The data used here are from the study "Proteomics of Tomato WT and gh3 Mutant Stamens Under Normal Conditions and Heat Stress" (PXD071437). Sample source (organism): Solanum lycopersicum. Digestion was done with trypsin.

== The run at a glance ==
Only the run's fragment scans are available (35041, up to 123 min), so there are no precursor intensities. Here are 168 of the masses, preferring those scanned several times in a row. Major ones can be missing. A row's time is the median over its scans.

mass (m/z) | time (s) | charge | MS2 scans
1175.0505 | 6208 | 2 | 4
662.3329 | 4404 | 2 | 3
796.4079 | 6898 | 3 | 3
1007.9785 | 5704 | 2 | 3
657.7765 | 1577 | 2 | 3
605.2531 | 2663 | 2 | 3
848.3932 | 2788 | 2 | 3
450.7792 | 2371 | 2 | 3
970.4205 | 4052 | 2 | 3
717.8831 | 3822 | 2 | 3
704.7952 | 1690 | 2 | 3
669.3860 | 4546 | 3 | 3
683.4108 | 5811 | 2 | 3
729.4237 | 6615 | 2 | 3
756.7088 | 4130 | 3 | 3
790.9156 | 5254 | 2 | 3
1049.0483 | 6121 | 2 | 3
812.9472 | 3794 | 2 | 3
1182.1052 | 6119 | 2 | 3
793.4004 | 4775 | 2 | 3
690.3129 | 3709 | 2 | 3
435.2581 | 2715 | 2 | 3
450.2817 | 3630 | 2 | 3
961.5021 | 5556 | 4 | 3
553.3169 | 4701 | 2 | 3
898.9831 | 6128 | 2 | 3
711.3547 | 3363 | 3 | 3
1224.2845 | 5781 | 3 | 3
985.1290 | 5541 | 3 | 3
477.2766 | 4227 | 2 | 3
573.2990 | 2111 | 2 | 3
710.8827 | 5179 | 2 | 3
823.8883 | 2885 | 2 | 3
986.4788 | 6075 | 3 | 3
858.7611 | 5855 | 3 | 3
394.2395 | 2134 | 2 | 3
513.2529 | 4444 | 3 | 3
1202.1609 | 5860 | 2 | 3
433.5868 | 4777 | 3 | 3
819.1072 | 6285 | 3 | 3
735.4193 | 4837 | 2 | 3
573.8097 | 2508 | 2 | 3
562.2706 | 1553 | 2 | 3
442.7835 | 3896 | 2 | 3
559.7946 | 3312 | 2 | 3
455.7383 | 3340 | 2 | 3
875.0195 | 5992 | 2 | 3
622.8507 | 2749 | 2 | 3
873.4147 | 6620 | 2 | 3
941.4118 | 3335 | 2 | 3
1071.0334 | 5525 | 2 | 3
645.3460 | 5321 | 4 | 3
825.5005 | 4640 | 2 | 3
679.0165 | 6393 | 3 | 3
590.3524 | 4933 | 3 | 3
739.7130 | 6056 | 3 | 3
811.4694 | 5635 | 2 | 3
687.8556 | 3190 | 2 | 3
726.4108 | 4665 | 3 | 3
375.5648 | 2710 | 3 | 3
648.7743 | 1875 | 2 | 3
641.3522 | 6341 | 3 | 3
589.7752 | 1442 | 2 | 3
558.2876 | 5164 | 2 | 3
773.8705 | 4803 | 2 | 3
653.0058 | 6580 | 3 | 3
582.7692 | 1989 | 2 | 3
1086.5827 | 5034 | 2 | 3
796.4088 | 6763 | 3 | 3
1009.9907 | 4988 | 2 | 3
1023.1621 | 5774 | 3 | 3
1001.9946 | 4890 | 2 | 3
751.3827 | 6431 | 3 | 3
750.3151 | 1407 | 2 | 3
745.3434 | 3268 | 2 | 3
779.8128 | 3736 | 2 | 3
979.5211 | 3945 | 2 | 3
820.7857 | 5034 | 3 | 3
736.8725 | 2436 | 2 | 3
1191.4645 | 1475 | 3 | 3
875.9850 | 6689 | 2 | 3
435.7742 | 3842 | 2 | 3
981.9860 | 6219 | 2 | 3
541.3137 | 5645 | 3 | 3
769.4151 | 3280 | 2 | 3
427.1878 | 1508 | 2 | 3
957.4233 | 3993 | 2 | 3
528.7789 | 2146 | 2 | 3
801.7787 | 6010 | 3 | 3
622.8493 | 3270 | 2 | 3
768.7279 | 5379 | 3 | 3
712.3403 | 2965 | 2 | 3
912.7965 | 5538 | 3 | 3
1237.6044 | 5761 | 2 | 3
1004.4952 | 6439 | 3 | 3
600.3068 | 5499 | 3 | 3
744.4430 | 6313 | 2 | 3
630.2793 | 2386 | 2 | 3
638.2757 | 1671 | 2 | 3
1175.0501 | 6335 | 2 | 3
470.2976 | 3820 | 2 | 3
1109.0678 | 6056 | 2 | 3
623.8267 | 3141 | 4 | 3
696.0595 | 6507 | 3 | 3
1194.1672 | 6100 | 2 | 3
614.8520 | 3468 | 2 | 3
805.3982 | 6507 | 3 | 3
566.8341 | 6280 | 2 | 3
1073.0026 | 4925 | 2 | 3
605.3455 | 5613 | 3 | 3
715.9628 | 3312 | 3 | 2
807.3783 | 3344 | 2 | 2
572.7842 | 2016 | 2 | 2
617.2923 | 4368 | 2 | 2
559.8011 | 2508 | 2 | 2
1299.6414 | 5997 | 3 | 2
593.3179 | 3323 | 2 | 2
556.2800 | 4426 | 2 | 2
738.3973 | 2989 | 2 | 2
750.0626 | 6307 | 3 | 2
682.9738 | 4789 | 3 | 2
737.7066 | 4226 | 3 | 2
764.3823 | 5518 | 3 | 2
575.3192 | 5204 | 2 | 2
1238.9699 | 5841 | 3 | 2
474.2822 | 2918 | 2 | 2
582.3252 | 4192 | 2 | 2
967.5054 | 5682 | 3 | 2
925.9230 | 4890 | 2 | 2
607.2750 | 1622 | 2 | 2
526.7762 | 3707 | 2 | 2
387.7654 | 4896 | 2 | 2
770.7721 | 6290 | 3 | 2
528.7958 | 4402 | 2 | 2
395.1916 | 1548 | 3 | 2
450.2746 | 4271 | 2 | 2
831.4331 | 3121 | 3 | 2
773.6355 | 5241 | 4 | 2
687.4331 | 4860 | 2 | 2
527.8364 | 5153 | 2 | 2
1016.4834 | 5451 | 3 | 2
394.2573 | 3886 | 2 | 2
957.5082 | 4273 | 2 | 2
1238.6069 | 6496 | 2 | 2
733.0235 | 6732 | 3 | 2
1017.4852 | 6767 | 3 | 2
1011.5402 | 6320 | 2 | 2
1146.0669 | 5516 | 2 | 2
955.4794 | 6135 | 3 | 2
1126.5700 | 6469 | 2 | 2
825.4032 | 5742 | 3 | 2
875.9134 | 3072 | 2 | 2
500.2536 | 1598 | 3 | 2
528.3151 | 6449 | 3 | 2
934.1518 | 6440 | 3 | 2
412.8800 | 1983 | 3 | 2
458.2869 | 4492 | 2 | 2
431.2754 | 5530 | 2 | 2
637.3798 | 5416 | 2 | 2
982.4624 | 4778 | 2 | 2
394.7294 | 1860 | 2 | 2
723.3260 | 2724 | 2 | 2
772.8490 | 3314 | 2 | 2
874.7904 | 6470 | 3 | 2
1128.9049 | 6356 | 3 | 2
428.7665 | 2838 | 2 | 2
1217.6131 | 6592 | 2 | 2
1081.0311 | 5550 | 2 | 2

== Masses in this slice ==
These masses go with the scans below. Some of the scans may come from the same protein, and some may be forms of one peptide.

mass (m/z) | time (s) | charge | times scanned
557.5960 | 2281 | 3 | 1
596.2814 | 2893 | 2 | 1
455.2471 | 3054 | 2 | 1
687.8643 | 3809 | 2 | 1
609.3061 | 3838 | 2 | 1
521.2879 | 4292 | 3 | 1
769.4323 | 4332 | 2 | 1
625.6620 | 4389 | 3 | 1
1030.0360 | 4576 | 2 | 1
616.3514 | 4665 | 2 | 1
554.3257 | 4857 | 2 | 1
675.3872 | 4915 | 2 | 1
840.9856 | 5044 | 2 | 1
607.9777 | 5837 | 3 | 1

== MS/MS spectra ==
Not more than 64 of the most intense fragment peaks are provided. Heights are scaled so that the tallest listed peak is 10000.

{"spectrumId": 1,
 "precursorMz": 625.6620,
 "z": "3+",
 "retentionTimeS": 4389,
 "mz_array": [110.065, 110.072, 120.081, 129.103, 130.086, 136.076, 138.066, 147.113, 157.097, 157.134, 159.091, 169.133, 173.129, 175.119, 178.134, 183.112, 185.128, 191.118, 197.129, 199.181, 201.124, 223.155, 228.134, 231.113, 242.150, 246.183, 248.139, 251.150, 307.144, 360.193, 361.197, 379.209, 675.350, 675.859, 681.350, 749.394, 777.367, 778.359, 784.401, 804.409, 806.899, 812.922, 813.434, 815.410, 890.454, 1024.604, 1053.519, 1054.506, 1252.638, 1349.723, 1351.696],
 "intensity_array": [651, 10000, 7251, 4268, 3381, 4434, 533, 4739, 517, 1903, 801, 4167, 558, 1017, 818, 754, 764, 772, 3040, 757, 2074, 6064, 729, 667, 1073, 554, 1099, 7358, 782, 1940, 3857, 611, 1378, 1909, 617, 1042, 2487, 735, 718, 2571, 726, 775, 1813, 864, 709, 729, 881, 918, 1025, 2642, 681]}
Fragment assignments: y1 (147.113), y2 (246.183), y11 (1252.638), y12 (1349.723), y12^2 (675.350), y14^2 (812.922), b2 (251.150), b3 (379.209), b14^2 (815.410), y1-H2O (129.103), y1-NH3 (130.086), y14-NH3^2 (804.409), b3-H2O (361.197), b14-NH3^2 (806.899), a2 (223.155), internal-LQ (242.150), imm H (110.072), imm F (120.081)
Suggested sequence: HLQFPSFADRLETSVK - highly likely
Protein: Isocitrate dehydrogenase [NAD] regulatory subunit 1 (ICDH1, A0A3Q7JDJ8)

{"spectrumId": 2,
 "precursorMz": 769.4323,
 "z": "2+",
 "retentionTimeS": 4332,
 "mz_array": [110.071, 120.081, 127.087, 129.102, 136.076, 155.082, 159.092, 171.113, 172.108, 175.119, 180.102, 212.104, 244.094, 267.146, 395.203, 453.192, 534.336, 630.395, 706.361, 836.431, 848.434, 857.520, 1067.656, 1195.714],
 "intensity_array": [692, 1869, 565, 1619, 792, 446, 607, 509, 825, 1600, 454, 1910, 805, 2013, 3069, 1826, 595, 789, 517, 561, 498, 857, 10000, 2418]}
Fragment assignments: y1 (175.119), y6 (630.395), y8 (857.520), y10 (1067.656), y10^2 (534.336), y12 (1195.714), b2 (155.082), b3 (212.104), b6-H2O (453.192), a2 (127.087), internal-AV (171.113)
Suggested sequence: GPGMGAPLQVSAVVVR - highly likely
Protein: Glycoprotease 2 (GCP2, A0A3Q7F108)

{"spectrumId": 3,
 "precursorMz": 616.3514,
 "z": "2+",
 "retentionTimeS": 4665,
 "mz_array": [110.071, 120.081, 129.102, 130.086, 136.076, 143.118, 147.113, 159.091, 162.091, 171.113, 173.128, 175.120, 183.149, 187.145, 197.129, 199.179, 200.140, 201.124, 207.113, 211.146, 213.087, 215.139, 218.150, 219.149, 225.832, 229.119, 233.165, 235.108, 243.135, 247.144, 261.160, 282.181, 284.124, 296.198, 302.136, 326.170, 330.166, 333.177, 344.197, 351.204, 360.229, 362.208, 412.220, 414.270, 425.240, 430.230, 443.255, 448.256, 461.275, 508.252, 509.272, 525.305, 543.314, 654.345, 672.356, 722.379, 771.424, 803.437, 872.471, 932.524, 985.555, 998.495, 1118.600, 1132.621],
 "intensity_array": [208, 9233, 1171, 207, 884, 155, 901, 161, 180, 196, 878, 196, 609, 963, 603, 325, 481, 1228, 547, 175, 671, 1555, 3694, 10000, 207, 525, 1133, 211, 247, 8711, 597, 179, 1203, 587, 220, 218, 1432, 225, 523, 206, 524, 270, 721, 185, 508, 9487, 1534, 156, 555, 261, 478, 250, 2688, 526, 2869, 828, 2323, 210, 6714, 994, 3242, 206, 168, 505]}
Fragment assignments: y1 (147.113), y2 (218.150), y3 (333.177), y4 (430.230), y5 (543.314), y6 (672.356), y7 (771.424), y8 (872.471), y9 (985.555), y10 (1132.621), b2 (247.144), b3 (360.229), b4 (461.275), y1-H2O (129.102), y1-NH3 (130.086), y2-H2O (200.140), y2-NH3 (201.124), y4-H2O (412.220), y5-H2O (525.305), y6-H2O (654.345), a2 (219.149), internal-LP-CO (183.149), internal-IT-CO (187.145), internal-IT-H2O (197.129), internal-LP (211.146), internal-PD (213.087), internal-IT (215.139), internal-VE (229.119), internal-FI-CO (233.165), internal-EL (243.135), internal-FI (261.160), internal-PDA (284.124), internal-LPD (326.170), internal-TVE (330.166), internal-FIT-H2O (344.197), internal-FIT (362.208), imm F (120.081)
Suggested sequence: VFITVELPDAK - almost certain
Protein: Co-chaperone protein p23 (A0A3Q7JX37)

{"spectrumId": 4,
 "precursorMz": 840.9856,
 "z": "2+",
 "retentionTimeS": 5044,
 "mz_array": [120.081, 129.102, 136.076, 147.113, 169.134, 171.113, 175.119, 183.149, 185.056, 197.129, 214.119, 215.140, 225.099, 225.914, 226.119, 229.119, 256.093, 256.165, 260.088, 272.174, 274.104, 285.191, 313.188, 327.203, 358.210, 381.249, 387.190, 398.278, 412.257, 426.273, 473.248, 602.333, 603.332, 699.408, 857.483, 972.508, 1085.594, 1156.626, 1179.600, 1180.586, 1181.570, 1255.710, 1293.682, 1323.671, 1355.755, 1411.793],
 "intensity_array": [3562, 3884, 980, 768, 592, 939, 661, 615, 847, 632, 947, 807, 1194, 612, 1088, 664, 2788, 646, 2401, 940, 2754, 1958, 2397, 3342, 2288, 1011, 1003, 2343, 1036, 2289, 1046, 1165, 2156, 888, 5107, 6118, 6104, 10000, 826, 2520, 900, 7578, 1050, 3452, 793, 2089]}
Fragment assignments: y1 (175.119), y2 (272.174), y4 (473.248), y6 (699.408), y8 (857.483), y9 (972.508), y10 (1085.594), y11 (1156.626), y12 (1255.710), y14 (1411.793), b2 (171.113), b4 (327.203), b5 (426.273), a5 (398.278), internal-TI-H2O (197.129), internal-GVG (214.119), internal-TI (215.140), internal-ID (229.119), internal-DGT-H2O (256.093), internal-VGV (256.165), internal-DGT (274.104), internal-GVGV (313.188), internal-IDGT (387.190)
Suggested sequence: IGVGVVAIDGTILSNPR - almost certain
Protein: Glycoprotease 2 (GCP2, A0A3Q7F108)

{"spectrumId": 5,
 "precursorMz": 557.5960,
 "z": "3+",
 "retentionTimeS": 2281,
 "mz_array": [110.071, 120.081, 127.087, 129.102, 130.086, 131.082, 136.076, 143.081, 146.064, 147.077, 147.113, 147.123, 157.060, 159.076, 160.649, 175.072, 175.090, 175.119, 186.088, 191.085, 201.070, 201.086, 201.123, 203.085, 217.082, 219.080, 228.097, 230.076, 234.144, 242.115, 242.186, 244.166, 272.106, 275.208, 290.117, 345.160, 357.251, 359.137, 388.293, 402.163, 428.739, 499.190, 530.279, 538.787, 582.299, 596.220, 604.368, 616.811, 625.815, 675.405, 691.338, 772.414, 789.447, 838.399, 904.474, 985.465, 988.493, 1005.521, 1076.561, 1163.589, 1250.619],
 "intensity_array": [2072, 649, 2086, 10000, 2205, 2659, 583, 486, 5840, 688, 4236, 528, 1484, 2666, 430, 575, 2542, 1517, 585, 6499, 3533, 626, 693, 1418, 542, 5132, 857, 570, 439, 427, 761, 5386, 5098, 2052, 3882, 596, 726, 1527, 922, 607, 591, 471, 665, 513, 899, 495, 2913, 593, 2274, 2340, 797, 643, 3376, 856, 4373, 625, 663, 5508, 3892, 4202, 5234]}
Fragment assignments: y1 (147.113), y2 (275.208), y3 (388.293), y5 (604.368), y6 (675.405), y7 (789.447), y8 (904.474), y9 (1005.521), y10 (1076.561), y10^2 (538.787), y11 (1163.589), y11^2 (582.299), y12 (1250.619), y12^2 (625.815), y13^2 (691.338), b2 (219.080), b3 (290.117), y1-H2O (129.102), y1-NH3 (130.086), y7-NH3 (772.414), y9-NH3 (988.493), y12-H2O^2 (616.811), b2-H2O (201.070), b3-H2O (272.106), a2 (191.085), internal-SA-CO (131.082), internal-SS-CO (147.077), internal-SS-H2O (157.060), internal-SA (159.076), internal-SS (175.072), internal-AM-CO (175.090), internal-NA (186.088), internal-AM (203.085), internal-TD (217.082), internal-DN (230.076), internal-LK (242.186), internal-ATDN (402.163)
Suggested sequence: MSAMSSATDNASELKK - almost certain
Protein: F-ATPase gamma subunit (LOC101253342, A0A3Q7F529)

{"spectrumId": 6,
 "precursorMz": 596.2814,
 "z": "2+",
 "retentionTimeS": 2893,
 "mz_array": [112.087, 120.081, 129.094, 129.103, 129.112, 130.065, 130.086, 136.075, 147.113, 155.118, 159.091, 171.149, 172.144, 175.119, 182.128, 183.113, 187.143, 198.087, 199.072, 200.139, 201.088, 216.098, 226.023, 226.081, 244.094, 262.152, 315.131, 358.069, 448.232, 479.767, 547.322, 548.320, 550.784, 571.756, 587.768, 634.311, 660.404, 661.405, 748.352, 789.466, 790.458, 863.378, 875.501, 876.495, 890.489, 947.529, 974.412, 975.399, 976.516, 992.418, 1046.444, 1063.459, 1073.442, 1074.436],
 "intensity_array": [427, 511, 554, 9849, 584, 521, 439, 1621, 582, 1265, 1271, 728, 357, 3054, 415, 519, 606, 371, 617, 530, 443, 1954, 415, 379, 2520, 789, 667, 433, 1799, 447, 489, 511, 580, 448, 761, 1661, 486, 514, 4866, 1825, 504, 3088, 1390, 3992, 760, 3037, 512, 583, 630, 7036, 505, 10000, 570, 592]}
Fragment assignments: y1 (175.119), y2 (262.152), y3 (448.232), y4 (634.311), y5 (748.352), y6 (863.378), y7 (992.418), y8 (1063.459), b2 (200.139), y7-H2O (974.412), y7-NH3 (975.399), b2-H2O (182.128), b2-NH3 (183.113), a2 (172.144), parent-NH3^2 (587.768), internal-AE (201.088), imm R-NH3 (112.087), imm R (129.112), imm W (159.091)
Suggested sequence: KAEDNWWSR - almost certain
Protein: Co-chaperone protein p23 (A0A3Q7JX37)

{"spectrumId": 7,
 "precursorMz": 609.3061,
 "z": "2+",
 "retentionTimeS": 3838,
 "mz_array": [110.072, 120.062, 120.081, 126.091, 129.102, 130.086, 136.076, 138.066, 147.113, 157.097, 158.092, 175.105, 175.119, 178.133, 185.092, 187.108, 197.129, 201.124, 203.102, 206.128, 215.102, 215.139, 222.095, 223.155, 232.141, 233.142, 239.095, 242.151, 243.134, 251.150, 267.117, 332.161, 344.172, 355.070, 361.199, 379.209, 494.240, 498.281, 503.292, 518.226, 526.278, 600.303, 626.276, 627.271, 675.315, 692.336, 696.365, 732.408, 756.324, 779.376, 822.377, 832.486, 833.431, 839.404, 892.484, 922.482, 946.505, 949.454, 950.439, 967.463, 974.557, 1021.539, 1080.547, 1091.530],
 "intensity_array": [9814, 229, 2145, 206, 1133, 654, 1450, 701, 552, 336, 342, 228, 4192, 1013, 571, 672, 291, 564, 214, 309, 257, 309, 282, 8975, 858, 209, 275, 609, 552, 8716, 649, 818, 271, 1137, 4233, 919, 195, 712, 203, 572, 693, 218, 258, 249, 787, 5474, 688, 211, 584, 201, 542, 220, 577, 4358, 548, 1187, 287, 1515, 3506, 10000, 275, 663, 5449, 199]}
Fragment assignments: y1 (175.119), y6 (692.336), y7 (839.404), y8 (967.463), y9 (1080.547), b2 (251.150), b3 (379.209), b4 (526.278), y1-NH3 (158.092), y6-NH3 (675.315), y7-NH3 (822.377), y8-H2O (949.454), y8-NH3 (950.439), b2-H2O (233.142), b3-H2O (361.199), a2 (223.155), a4 (498.281), parent-H2O^2 (600.303), internal-PS-CO (157.097), internal-PS (185.092), internal-LQ (242.151), internal-FPS (332.161), internal-PSFAD (518.226), imm H (110.072), imm F (120.081)
Suggested sequence: HLQFPSFADR - almost certain
Protein: Isocitrate dehydrogenase [NAD] regulatory subunit 1 (ICDH1, A0A3Q7JDJ8)

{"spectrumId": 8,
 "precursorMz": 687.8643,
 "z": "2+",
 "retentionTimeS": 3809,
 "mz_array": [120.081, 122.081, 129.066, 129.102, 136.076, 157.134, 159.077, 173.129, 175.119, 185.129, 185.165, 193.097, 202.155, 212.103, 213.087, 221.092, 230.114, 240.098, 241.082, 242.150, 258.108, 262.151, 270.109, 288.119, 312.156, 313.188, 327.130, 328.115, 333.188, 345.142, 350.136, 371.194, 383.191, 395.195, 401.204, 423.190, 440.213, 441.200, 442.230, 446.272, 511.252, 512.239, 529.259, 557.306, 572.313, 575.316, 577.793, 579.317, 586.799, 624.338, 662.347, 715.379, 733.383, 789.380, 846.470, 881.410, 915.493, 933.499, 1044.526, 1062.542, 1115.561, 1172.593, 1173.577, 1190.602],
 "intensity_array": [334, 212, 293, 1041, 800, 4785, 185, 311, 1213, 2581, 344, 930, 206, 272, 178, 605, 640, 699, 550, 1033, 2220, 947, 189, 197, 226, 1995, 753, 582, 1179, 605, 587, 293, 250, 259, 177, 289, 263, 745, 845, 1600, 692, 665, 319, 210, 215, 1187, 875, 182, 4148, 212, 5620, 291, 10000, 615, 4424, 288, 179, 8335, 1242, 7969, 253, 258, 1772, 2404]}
Fragment assignments: y1 (175.119), y2 (262.151), y3 (333.188), y4 (446.272), y5 (575.316), y6 (662.347), y7 (733.383), y8 (846.470), y9 (933.499), y10 (1062.542), y11 (1190.602), b2 (185.129), b3 (313.188), b4 (442.230), b5 (529.259), y5-H2O (557.306), y7-H2O (715.379), y9-H2O (915.493), y10-H2O (1044.526), y11-H2O (1172.593), y11-NH3 (1173.577), y11-H2O^2 (586.799), b5-H2O (511.252), b5-NH3 (512.239), b6-H2O (624.338), a2 (157.134), internal-AS (159.077), internal-QE-CO (230.114), internal-QE-H2O (240.098), internal-LQ (242.150), internal-QE (258.108), internal-ASE-H2O (270.109), internal-ASE (288.119), internal-QES-H2O (327.130), internal-QES (345.142), internal-LQE (371.194), internal-ESLA (401.204)
Suggested sequence: ALQESLASELASR - almost certain
Protein: F-ATPase gamma subunit (LOC101253342, A0A3Q7F529)

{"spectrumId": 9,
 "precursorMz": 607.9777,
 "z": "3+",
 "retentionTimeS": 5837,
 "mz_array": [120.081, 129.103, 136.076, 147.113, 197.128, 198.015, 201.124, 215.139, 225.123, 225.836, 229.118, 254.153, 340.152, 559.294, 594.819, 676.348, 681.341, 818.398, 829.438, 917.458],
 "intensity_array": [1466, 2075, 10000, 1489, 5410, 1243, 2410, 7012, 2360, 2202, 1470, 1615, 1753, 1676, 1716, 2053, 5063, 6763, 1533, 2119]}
Fragment assignments: y1 (147.113), y5 (681.341), y6 (818.398), y7 (917.458), y9^2 (559.294), y10^2 (594.819), y11^2 (676.348), y1-H2O (129.103), b2-H2O (225.123), b3-H2O (340.152), a2 (215.139), internal-SL (201.124), internal-LD (229.118), imm F (120.081), imm Y (136.076)
Suggested sequence: ELDLYASLVHC[Carbamidomethyl]FNLK - almost certain
Protein: Isocitrate dehydrogenase [NAD] regulatory subunit 1 (ICDH1, A0A3Q7JDJ8)

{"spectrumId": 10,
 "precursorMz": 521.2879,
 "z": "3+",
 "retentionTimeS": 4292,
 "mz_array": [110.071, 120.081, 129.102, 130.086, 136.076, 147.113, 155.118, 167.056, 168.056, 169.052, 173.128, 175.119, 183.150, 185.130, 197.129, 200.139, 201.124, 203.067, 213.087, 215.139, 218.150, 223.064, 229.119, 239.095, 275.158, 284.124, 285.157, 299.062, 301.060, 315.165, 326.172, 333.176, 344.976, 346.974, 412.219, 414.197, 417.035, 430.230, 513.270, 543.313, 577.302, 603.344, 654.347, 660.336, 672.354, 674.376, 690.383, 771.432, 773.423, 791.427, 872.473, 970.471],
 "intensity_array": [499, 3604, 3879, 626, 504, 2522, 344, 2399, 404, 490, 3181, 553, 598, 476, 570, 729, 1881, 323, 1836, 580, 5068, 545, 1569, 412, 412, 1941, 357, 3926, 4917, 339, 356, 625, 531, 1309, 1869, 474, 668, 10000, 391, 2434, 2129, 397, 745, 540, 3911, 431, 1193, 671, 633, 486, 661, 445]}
Against scan 3, the neutral mass is about 330.15 Da heavier. Recurring here: scan 3's y1, y2, y3, y5, y6, y7 and y8. Moved by the same mass: scan 3's b2 to 577.302 (b5 here), b3 to 690.383 (b6 here), b4 to 791.427 (b7 here).
Fragment assignments: y1 (147.113), y2 (218.150), y3 (333.176), y5 (543.313), y6 (672.354), y7 (771.432), y8 (872.473), b2 (203.067), b4 (430.230), b5 (577.302), b6 (690.383), b7 (791.427), y1-H2O (129.102), y1-NH3 (130.086), y2-H2O (200.139), y2-NH3 (201.124), y3-H2O (315.165), y6-H2O (654.347), b4-H2O (412.219), b7-H2O (773.423), internal-IT-H2O (197.129), internal-PD (213.087), internal-IT (215.139), internal-VE (229.119), internal-PDA (284.124), internal-LPD (326.172), imm F (120.081)
Suggested sequence: SDKVFITVELPDAK - almost certain
Protein: Co-chaperone protein p23 (A0A3Q7JX37)

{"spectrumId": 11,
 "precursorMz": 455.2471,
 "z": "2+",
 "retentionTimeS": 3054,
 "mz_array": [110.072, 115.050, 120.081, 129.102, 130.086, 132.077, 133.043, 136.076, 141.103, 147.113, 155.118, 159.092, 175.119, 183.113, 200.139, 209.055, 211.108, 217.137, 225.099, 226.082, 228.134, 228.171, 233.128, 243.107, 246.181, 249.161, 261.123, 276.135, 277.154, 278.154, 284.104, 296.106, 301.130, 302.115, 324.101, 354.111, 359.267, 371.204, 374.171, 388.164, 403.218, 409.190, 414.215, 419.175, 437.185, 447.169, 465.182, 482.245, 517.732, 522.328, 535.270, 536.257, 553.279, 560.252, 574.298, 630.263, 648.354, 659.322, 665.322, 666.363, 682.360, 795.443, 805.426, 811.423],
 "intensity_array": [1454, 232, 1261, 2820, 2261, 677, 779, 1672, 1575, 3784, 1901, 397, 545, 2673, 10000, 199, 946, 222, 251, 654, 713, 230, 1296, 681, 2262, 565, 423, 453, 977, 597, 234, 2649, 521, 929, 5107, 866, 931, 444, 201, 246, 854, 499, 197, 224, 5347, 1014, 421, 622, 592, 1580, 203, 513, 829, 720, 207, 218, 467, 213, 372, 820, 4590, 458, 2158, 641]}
Fragment assignments: y1 (147.113), y2 (246.181), y3 (359.267), y4 (522.328), y5 (682.360), y6 (795.443), b2 (228.134), b3 (388.164), y1-H2O (129.102), y1-NH3 (130.086), y2-H2O (228.171), b2-NH3 (211.108), a2 (200.139), internal-IC[Carbamidomethyl]Y (437.185), internal-C[Carbamidomethyl]YLV (536.257), imm C(cam) (133.043), imm Y (136.076)
Suggested sequence: NIC[Carbamidomethyl]YLVK - almost certain
Protein: Co-chaperone protein p23 (A0A3Q7JX37)

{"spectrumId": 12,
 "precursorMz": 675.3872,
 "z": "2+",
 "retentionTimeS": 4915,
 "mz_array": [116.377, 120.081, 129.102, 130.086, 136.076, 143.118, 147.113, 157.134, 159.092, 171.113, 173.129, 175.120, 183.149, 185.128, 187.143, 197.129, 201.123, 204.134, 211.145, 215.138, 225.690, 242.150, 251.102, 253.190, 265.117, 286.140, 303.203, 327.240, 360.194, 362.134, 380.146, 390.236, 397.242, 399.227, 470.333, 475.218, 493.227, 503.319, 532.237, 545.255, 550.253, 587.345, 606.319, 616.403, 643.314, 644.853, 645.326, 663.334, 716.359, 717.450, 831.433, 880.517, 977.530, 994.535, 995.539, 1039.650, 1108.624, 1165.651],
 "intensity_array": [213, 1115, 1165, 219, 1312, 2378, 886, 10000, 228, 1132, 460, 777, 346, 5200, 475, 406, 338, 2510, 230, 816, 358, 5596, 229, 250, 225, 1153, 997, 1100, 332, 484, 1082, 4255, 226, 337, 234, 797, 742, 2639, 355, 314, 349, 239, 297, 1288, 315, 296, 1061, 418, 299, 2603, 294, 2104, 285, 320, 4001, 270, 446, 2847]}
Fragment assignments: y1 (147.113), y2 (204.134), y3 (303.203), y4 (390.236), y5 (503.319), y6 (616.403), y7 (717.450), y8 (880.517), y9 (995.539), y10 (1108.624), y11 (1165.651), b2 (185.128), b3 (242.150), y1-H2O (129.102), y1-NH3 (130.086), y9-H2O (977.530), b7-H2O (716.359), a2 (157.134), internal-LG-CO (143.118), internal-LG (171.113), internal-IS-CO (173.129), internal-TI-CO (187.143), internal-TI-H2O (197.129), internal-IS (201.123), internal-TI (215.138), internal-YT (265.117), internal-GLD (286.140), internal-DYT-H2O (362.134), internal-DYT (380.146), internal-LGLD (399.227), internal-LDYT (493.227), imm Y (136.076)
Suggested sequence: ALGLDYTIISVGK - almost certain
Protein: F-ATPase gamma subunit (LOC101253342, A0A3Q7F529)

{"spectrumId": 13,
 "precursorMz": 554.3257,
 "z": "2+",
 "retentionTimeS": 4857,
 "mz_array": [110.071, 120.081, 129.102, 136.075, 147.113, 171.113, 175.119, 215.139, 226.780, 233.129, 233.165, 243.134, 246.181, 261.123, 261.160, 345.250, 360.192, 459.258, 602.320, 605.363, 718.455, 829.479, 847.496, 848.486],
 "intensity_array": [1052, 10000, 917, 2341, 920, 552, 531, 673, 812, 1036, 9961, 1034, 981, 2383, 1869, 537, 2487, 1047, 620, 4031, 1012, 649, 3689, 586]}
Fragment assignments: y1 (147.113), y2 (246.181), y3 (345.250), y5 (605.363), y6 (718.455), y7 (847.496), b2 (261.160), y1-H2O (129.102), y7-H2O (829.479), a2 (233.165), internal-IE-CO (215.139), internal-PY-CO (233.129), internal-IE (243.134), internal-PY (261.123), internal-PYV (360.192), internal-PYVV (459.258), imm F (120.081), imm Y (136.075)
Suggested sequence: FIELPYVVK - almost certain
Protein: Glycoprotease 2 (GCP2, A0A3Q7F108)

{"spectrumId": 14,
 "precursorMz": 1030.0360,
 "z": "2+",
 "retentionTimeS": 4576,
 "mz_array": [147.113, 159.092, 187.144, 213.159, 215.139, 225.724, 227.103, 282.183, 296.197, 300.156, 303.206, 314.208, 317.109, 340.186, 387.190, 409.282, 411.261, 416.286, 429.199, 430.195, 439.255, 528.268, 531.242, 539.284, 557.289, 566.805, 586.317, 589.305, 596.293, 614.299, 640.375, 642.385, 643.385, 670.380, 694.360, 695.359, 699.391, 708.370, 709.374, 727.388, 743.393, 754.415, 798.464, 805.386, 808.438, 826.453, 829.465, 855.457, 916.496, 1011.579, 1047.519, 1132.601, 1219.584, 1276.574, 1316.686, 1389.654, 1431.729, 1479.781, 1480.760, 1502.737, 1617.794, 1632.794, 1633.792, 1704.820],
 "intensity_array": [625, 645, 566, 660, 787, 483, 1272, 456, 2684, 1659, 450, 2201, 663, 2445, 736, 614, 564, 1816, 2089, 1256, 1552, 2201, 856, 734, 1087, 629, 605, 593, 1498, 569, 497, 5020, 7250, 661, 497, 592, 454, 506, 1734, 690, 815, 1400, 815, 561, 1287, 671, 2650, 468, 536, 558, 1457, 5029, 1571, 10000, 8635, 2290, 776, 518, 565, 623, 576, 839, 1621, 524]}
Fragment assignments: y1 (147.113), y10 (1132.601), y10^2 (566.805), y12 (1316.686), y13 (1431.729), y15 (1632.794), b2 (213.159), b3 (314.208), b7 (743.393), b3-H2O (296.197), b4-H2O (409.282), internal-SND (317.109), internal-LSND (430.195), y15 M+1 (1633.792)
Suggested sequence: VLTLSNDPSPGYNIEQLAK - highly likely
Protein: Glycoprotease 2 (GCP2, A0A3Q7F108)

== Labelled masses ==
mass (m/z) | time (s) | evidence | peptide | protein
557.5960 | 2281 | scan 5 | MSAMSSATDNASELKK | F-ATPase gamma subunit (A0A3Q7F529)
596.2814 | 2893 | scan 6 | KAEDNWWSR | Co-chaperone protein p23 (A0A3Q7JX37)
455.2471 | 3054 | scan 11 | NIC[Carbamidomethyl]YLVK | Co-chaperone protein p23 (A0A3Q7JX37)
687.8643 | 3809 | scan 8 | ALQESLASELASR | F-ATPase gamma subunit (A0A3Q7F529)
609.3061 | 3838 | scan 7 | HLQFPSFADR | ICDH1
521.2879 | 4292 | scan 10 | SDKVFITVELPDAK | Co-chaperone protein p23 (A0A3Q7JX37)
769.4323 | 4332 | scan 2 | GPGMGAPLQVSAVVVR | GCP2
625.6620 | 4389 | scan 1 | HLQFPSFADRLETSVK | ICDH1
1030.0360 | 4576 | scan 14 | VLTLSNDPSPGYNIEQLAK | GCP2
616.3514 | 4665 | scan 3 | VFITVELPDAK | Co-chaperone protein p23 (A0A3Q7JX37)
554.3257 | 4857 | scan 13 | FIELPYVVK | GCP2
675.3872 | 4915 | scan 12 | ALGLDYTIISVGK | F-ATPase gamma subunit (A0A3Q7F529)
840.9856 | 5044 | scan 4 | IGVGVVAIDGTILSNPR | GCP2
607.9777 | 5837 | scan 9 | ELDLYASLVHC[Carbamidomethyl]FNLK | ICDH1

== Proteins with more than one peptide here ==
- Scans 1, 7 and 9: 3 peptides of Isocitrate dehydrogenase [NAD] regulatory subunit 1 (ICDH1, A0A3Q7JDJ8). These scans cover residues 124-138 and 327-342 of its 373 residues.
- Scans 2, 4, 13 and 14: 4 peptides of Glycoprotease 2 (GCP2, A0A3Q7F108). These scans cover residues 18-34, 84-99, 172-190 and 195-203 of its 346 residues.
- Scans 3, 6, 10 and 11: 4 peptides of Co-chaperone protein p23 (A0A3Q7JX37). These scans cover residues 13-26 and 74-89 of its 180 residues.
- Scans 5, 8 and 12: 3 peptides of F-ATPase gamma subunit (LOC101253342, A0A3Q7F529). These scans cover residues 163-175 and 320-348 of its 377 residues.